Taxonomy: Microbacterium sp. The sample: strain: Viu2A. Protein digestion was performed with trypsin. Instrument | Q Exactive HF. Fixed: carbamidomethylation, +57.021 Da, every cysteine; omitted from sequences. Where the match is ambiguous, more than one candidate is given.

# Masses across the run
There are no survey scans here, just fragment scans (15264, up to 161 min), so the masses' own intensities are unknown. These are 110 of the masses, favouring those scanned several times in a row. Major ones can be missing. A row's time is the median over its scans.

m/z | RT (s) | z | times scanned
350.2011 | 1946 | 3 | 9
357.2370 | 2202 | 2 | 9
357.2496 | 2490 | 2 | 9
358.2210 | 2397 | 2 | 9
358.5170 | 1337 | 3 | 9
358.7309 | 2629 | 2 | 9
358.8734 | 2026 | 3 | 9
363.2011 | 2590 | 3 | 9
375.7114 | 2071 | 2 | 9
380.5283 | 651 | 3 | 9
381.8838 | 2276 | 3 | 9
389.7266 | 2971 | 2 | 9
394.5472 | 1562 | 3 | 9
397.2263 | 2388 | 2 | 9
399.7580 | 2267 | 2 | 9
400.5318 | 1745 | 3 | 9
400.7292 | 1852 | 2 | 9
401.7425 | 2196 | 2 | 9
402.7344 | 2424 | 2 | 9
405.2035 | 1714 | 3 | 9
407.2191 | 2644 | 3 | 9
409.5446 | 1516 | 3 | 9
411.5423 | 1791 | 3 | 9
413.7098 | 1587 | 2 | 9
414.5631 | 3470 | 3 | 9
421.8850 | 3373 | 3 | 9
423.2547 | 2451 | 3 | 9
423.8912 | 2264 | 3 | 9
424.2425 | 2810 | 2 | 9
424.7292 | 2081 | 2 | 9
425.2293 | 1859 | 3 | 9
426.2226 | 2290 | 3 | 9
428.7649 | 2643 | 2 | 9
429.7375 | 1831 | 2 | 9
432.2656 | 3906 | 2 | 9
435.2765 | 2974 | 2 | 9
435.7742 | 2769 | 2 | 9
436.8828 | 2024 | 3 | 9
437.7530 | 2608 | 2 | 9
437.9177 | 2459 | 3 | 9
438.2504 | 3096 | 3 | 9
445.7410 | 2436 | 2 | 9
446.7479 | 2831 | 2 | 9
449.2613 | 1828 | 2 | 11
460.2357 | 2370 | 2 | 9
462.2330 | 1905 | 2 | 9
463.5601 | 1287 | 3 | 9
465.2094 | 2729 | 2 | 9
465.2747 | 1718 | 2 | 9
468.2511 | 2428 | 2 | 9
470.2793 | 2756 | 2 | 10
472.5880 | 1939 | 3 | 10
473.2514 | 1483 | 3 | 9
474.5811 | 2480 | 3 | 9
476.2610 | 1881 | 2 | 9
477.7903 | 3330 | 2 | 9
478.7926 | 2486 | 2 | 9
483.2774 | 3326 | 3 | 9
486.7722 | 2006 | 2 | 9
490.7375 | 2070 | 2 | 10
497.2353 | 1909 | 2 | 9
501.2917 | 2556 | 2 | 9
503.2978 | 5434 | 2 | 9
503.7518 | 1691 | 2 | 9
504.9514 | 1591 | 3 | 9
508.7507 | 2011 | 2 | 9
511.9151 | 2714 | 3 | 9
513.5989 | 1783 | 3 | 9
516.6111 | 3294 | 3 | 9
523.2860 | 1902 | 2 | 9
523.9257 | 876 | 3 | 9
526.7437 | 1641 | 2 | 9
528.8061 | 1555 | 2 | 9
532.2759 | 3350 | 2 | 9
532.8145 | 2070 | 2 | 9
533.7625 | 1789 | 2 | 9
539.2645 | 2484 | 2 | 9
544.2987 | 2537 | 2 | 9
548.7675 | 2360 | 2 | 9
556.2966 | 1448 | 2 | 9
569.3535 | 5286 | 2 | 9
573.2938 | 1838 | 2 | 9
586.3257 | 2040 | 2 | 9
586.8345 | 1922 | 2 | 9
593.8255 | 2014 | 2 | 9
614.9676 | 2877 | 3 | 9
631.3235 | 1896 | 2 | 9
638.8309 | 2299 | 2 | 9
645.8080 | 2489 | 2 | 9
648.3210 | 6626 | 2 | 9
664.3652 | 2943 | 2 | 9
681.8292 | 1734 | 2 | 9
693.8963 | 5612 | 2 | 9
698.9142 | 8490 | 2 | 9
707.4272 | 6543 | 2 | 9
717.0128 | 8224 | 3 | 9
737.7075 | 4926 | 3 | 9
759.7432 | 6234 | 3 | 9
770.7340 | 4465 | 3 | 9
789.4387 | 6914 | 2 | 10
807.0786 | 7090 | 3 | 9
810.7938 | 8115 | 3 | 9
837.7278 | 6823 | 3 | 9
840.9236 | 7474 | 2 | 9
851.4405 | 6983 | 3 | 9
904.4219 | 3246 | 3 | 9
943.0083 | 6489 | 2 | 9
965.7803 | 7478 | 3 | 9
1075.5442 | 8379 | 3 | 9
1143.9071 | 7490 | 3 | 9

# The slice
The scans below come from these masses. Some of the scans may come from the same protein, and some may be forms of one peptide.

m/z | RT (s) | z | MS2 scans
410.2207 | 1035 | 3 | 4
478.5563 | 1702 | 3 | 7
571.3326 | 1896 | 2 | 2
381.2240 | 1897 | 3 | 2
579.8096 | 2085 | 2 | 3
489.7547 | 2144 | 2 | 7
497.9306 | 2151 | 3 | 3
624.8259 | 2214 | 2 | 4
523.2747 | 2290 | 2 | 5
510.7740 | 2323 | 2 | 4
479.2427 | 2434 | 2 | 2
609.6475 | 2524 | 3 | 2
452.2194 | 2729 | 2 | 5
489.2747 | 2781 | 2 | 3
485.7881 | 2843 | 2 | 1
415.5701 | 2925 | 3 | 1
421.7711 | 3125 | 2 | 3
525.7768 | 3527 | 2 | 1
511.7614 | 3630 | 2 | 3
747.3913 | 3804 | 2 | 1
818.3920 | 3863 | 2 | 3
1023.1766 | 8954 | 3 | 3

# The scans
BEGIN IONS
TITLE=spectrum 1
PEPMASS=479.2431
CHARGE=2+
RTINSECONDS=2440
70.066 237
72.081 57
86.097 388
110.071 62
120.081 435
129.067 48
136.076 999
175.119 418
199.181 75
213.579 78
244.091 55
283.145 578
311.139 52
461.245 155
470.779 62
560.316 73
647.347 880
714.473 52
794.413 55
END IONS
Peptide call: YFSVTNAR, probability 0.99
Labelled peaks:
175.119: y1+
461.245: y4+
560.316: y5+
647.347: y6+
794.413: y7+
311.139: b2+
283.145: a2+
72.081: imm. V
120.081: imm. F
136.076: imm. Y

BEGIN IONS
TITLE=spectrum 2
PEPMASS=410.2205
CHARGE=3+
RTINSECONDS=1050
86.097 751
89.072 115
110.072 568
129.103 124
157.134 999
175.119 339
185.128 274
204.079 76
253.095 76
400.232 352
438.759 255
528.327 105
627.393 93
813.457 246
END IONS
Peptide call: AIACGEVKPQR, probability 0.99
Labelled peaks:
175.119: y1+
400.232: y3+
528.327: y4+
627.393: y5+
813.457: y7+
185.128: b2+
157.134: a2+
86.097: imm. L/I

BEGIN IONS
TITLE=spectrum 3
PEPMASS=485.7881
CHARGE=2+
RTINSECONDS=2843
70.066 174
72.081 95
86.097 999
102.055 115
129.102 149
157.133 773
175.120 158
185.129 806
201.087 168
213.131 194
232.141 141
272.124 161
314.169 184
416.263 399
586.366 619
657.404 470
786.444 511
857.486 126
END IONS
Peptide call: LAEAVAAIGR, probability 0.98
Labelled peaks:
175.120: y1+
232.141: y2+
416.263: y4+
586.366: y6+
657.404: y7+
786.444: y8+
857.486: y9+
185.129: b2+
314.169: b3+
157.133: a2+
201.087: int(AE)
272.124: int(AEA)
72.081: imm. V
86.097: imm. L/I
102.055: imm. E

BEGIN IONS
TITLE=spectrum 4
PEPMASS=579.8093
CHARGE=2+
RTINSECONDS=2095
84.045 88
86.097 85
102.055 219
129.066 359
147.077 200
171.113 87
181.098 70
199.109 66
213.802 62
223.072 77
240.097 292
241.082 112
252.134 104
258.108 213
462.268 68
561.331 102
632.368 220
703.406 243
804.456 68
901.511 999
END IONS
Peptide call: EQPTAAVISSR, probability 0.99
Labelled peaks:
462.268: y4+
561.331: y5+
632.368: y6+
703.406: y7+
804.456: y8+
901.511: y9+
258.108: b2+
240.097: b2-H2O+
241.082: b2-NH3+
102.055: a1+
171.113: int(AV)
181.098: int(PT-H2O)
199.109: int(PT)
84.045: imm. E-H2O
86.097: imm. L/I

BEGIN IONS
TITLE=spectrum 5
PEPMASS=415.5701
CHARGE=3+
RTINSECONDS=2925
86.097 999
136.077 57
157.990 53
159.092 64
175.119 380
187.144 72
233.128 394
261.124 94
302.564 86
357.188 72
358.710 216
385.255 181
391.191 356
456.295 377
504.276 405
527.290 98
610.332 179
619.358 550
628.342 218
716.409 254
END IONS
Peptide call: AREIGTILTDR, probability 0.99
Labelled peaks:
175.119: y1+
391.191: y3+
504.276: y4+
357.188: b3+
527.290: b5+
628.342: b6+
610.332: b6-H2O+
86.097: imm. L/I
Further peaks fit a co-eluting peptide: IPYAPIR [z=2] - y3+ 385.255, y4+ 456.295, y5+ 619.358, y6+ 716.409

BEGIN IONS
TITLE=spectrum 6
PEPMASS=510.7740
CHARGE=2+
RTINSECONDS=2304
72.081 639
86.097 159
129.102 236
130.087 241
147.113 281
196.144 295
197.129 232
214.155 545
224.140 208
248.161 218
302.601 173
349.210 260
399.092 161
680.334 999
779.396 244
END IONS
Peptide call: QLVAEMTTK, probability 0.99
Labelled peaks:
147.113: y1+
248.161: y2+
349.210: y3+
680.334: y6+
779.396: y7+
129.102: y1-H2O+
130.087: y1-NH3+
224.140: b2-H2O+
214.155: a2+
72.081: imm. V
86.097: imm. L/I

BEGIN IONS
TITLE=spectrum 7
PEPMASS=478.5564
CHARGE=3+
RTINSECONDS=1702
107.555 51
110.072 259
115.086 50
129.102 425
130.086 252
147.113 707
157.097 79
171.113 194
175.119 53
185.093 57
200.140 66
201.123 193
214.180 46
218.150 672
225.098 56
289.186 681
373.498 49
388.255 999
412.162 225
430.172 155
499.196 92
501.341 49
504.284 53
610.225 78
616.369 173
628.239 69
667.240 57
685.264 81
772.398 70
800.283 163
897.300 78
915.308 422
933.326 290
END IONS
Peptide call: EYHSEGDDIVAAK, probability 0.99
Labelled peaks:
147.113: y1+
218.150: y2+
289.186: y3+
388.255: y4+
501.341: y5+
616.369: y6+
430.172: b3+
933.326: b8+
129.102: y1-H2O+
130.086: y1-NH3+
200.140: y2-H2O+
201.123: y2-NH3+
412.162: b3-H2O+
499.196: b4-H2O+
628.239: b5-H2O+
685.264: b6-H2O+
800.283: b7-H2O+
915.308: b8-H2O+
171.113: int(VA)
225.098: int(HS)
110.072: imm. H

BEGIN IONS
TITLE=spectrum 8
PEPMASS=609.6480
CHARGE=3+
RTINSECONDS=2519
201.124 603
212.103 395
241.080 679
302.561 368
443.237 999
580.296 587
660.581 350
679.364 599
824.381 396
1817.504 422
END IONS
Peptide call: SSTGHGSPLPNLVHGGPGR, probability 0.60
Labelled peaks:
443.237: y5+
580.296: y6+
679.364: y7+
824.381: b9+
212.103: int(PN)

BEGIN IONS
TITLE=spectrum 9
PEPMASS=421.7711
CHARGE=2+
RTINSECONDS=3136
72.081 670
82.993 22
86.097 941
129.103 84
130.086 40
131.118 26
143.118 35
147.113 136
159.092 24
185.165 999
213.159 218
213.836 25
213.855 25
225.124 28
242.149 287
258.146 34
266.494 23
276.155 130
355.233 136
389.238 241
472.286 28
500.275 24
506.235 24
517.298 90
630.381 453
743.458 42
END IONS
Peptide call: VILQLEK, probability 0.99
Labelled peaks:
147.113: y1+
276.155: y2+
389.238: y3+
517.298: y4+
630.381: y5+
743.458: y6+
213.159: b2+
129.103: y1-H2O+
130.086: y1-NH3+
258.146: y2-H2O+
500.275: y4-NH3+
185.165: a2+
242.149: int(LQ)
355.233: int(ILQ)
72.081: imm. V
86.097: imm. L/I

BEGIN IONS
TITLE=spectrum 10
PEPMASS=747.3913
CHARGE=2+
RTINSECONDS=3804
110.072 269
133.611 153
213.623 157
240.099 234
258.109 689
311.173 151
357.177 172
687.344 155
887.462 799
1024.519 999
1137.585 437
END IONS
Peptide call: EQVIHSLVYSYR, probability 0.90
Labelled peaks:
687.344: y5+
887.462: y7+
1024.519: y8+
1137.585: y9+
258.109: b2+
357.177: b3+
240.099: b2-H2O+
110.072: imm. H

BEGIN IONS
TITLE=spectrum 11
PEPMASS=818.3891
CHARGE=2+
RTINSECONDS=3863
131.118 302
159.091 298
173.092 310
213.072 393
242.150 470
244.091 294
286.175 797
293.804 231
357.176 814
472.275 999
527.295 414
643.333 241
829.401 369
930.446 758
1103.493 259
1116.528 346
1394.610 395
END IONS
Peptide call: LQDYWTGEGNPEVK, probability 0.99
Labelled peaks:
472.275: y4+
643.333: y6+
829.401: y8+
930.446: y9+
1116.528: y10+
1394.610: y12+
242.150: b2+
357.176: b3+
244.091: int(QD)
159.091: imm. W

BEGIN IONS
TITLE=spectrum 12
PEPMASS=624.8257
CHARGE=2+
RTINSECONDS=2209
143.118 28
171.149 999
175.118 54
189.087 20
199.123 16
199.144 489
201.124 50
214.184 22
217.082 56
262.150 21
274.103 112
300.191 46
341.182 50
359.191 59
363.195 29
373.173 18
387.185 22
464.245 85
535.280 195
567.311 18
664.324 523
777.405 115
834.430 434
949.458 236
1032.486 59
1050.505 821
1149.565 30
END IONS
Peptide call: VVTDGIEATTSR, probability 0.99
Labelled peaks:
175.118: y1+
262.150: y2+
363.195: y3+
464.245: y4+
535.280: y5+
664.324: y6+
777.405: y7+
834.430: y8+
949.458: y9+
1050.505: y10+
1149.565: y11+
199.144: b2+
300.191: b3+
1032.486: y10-H2O+
567.311: b6-H2O+
171.149: a2+
189.087: int(TS)
201.124: int(VT)
217.082: int(TD)
274.103: int(TDG)
373.173: int(VTDG)
387.185: int(TDGI)

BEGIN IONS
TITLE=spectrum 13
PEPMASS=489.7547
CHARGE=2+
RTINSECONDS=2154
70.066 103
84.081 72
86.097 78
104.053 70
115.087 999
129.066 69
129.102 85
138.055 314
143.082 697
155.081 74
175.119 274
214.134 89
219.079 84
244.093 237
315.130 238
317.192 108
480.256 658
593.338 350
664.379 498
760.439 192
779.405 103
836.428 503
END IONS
Peptide call: AAGDALYAAR, probability 0.99
Labelled peaks:
175.119: y1+
317.192: y3+
480.256: y4+
593.338: y5+
664.379: y6+
779.405: y7+
836.428: y8+
143.082: b2+
315.130: b4+
115.087: a2+
129.066: int(AG)
244.093: int(AGD)
86.097: imm. L/I

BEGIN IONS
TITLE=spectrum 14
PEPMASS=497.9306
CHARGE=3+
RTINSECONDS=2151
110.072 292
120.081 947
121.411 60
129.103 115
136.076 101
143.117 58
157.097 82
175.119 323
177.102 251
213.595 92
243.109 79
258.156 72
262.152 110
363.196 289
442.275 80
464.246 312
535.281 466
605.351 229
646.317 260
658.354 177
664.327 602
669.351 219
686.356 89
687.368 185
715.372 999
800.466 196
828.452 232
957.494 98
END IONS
Against scan 12, this peptide measures about 243.13 Da heavier. Recurring here: that scan's y1+, y2+, y3+, y4+, y5+ and y6+. Shifted by that mass: scan 12's b2+ to 442.275 (b4+ here).
Peptide call: SRVVTDGIEATTSR, probability 0.99
Labelled peaks:
175.119: y1+
262.152: y2+
363.196: y3+
464.246: y4+
535.281: y5+
664.327: y6+
442.275: b4+
658.354: b6+
715.372: b7+
828.452: b8+
957.494: b9+
646.317: y6-H2O+
800.466: a8+

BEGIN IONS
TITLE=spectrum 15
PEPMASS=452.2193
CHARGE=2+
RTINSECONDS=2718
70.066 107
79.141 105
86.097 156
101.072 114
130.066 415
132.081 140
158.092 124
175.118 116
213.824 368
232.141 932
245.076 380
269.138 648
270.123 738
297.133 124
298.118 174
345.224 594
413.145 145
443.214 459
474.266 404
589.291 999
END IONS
Peptide call: QWDEIGR, probability 0.99
Labelled peaks:
175.118: y1+
232.141: y2+
345.224: y3+
474.266: y4+
589.291: y5+
158.092: y1-NH3+
297.133: b2-H2O+
298.118: b2-NH3+
413.145: b3-NH3+
101.072: a1+
443.214: prec-H2O++
245.076: int(DE)
86.097: imm. L/I

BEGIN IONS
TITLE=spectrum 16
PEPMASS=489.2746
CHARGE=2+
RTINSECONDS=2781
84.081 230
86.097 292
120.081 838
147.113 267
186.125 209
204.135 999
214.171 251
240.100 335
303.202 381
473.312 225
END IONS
Peptide call: QQFTGLVGK, probability 0.99
Labelled peaks:
147.113: y1+
204.135: y2+
303.202: y3+
473.312: y5+
186.125: y2-H2O+
240.100: b2-NH3+
84.081: imm. K-NH3
86.097: imm. L/I
120.081: imm. F

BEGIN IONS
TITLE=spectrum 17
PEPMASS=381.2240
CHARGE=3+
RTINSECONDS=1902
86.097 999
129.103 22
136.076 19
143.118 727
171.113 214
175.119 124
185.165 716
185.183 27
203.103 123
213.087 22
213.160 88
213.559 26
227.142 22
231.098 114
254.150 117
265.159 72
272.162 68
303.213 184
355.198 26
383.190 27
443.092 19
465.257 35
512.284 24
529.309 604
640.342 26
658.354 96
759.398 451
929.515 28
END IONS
Peptide call: LVGITEPEKR, probability 0.99
Labelled peaks:
175.119: y1+
303.213: y2+
529.309: y4+
265.159: y4++
658.354: y5+
759.398: y6+
929.515: y8+
465.257: y8++
213.160: b2+
512.284: y4-NH3+
640.342: y5-H2O+
185.165: a2+
143.118: int(GI-CO)
171.113: int(GI)
203.103: int(TE-CO)
213.087: int(TE-H2O)
231.098: int(TE)
254.150: int(GIT-H2O)
272.162: int(GIT)
355.198: int(PEK)
86.097: imm. L/I

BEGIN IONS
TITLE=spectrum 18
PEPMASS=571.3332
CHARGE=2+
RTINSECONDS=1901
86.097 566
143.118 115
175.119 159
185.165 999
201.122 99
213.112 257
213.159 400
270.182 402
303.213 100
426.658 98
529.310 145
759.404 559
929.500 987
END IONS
The same neutral mass as scan 17, at another charge and at about the same time. Recurring here: scan 17's b2+, y1+, y2+, y4+, y6+ and y8+.
Peptide call: LVGITEPEKR, probability 0.99
Labelled peaks:
175.119: y1+
303.213: y2+
529.310: y4+
759.404: y6+
929.500: y8+
213.159: b2+
270.182: b3+
185.165: a2+
86.097: imm. L/I

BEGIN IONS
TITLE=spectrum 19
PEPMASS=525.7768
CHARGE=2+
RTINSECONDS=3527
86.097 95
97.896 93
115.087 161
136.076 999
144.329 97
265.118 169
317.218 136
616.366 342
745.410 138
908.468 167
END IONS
Peptide call: AAYEALDGLK, probability 0.90
Labelled peaks:
317.218: y3+
616.366: y6+
745.410: y7+
908.468: y8+
115.087: a2+
86.097: imm. L/I
136.076: imm. Y

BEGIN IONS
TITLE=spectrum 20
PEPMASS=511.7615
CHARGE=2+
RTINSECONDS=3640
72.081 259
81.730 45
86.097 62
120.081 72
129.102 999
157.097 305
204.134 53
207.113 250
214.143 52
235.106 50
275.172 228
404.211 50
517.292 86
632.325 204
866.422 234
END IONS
Peptide call: GVSFDLEAGK, probability 0.99
Labelled peaks:
204.134: y2+
275.172: y3+
404.211: y4+
632.325: y6+
866.422: y8+
157.097: b2+
129.102: a2+
207.113: int(SF-CO)
235.106: int(SF)
72.081: imm. V
86.097: imm. L/I
120.081: imm. F

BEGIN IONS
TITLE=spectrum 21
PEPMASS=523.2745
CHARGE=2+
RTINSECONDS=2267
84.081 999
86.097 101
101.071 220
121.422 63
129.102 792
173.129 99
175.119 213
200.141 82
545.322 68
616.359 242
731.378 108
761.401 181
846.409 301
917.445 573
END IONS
Peptide call: KADDALWAR, probability 0.99
Labelled peaks:
175.119: y1+
545.322: y4+
616.359: y5+
731.378: y6+
846.409: y7+
917.445: y8+
200.141: b2+
84.081: imm. K-NH3
86.097: imm. L/I

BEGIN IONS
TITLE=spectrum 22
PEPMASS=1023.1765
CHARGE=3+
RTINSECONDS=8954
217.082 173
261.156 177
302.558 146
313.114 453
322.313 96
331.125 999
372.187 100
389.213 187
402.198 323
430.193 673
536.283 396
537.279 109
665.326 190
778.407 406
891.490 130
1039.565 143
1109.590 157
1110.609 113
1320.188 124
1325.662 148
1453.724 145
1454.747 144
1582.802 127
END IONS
Peptide call: DTNVLDDATVAELEKQTDAFILEFQGGK, probability 0.90
Labelled peaks:
261.156: y3+
389.213: y4+
536.283: y5+
665.326: y6+
778.407: y7+
891.490: y8+
1109.590: y10+
1325.662: y12+
1453.724: y13+
217.082: b2+
331.125: b3+
430.193: b4+
372.187: y4-NH3+
313.114: b3-H2O+
402.198: a4+

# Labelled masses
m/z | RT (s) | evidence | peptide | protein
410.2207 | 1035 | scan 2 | AIACGEVKPQR | Type I restriction enzyme HsdR N-terminal domain-containing protein (A0AAJ5VBS8)
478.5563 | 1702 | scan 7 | EYHSEGDDIVAAK | tpiA
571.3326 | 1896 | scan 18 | LVGITEPEKR | ABC transporter ATP-binding protein (A0ACD4BAC0)
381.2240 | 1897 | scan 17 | LVGITEPEKR | ABC transporter ATP-binding protein (A0ACD4BAC0)
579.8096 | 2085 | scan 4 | EQPTAAVISSR | gpsA
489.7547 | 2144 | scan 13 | AAGDALYAAR | DNA repair ATPase (A0A4Y4B9R2)
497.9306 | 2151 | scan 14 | SRVVTDGIEATTSR | ilvD
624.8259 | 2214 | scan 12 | VVTDGIEATTSR | ilvD
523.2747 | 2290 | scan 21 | KADDALWAR | DNA repair ATPase (A0A4Y4B9R2)
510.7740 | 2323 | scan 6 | QLVAEMTTK | paaZ
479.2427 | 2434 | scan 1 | YFSVTNAR | Type I restriction enzyme HsdR N-terminal domain-containing protein (A0AAJ5VBS8)
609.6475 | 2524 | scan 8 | SSTGHGSPLPNLVHGGPGR (uncertain) | paaZ, if the peptide is right
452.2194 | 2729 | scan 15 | QWDEIGR | DNA repair ATPase (A0A4Y4B9R2)
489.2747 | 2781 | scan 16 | QQFTGLVGK | Type I restriction enzyme HsdR N-terminal domain-containing protein (A0AAJ5VBS8)
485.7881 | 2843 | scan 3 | LAEAVAAIGR | M20/M25/M40 family metallo-hydrolase (A0ACD4BAY0)
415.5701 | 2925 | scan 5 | AREIGTILTDR | gabT
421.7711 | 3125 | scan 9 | VILQLEK | gabT
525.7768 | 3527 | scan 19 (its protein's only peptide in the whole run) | AAYEALDGLK | Penicillin-binding transpeptidase domain-containing protein (A0AAJ6ANG7) (rests on one peptide)
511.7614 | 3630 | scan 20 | GVSFDLEAGK | ABC transporter ATP-binding protein (A0ACD4BAC0)
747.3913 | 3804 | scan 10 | EQVIHSLVYSYR | rplT
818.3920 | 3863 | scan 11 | LQDYWTGEGNPEVK | ABC transporter substrate-binding protein (A0AAJ5VCV5)
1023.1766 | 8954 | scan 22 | DTNVLDDATVAELEKQTDAFILEFQGGK | atpA

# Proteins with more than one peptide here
- Scans 1, 2 and 16: 3 peptides of Type I restriction enzyme HsdR N-terminal domain-containing protein (PWF71_01115, A0AAJ5VBS8, Microbacterium maritypicum). These scans cover residues 100-107, 210-218 and 281-291 of its 361 residues.
- Scans 5 and 9: 2 peptides of 4-aminobutyrate aminotransferase (gabT, A0A4Y4B4Y3, Microbacterium maritypicum). These scans cover residues 217-223 and 354-364 of its 454 residues.
- Scans 12 and 14: 2 peptides of Dihydroxy-acid dehydratase (ilvD, A0AAD3X7C0, Microbacterium maritypicum). These scans cover residues 18-31 of its 572 residues.
- Scans 13, 15 and 21: 3 peptides of DNA repair ATPase (MLI01_19190, A0A4Y4B9R2, Microbacterium maritypicum). These scans cover residues 288-296, 299-308 and 355-361 of its 450 residues.
- Scans 17, 18 and 20: 2 peptides of ABC transporter ATP-binding protein (NMQ05_07825, A0ACD4BAC0, Microbacterium maritypicum). These scans cover residues 26-35 and 137-146 of its 642 residues.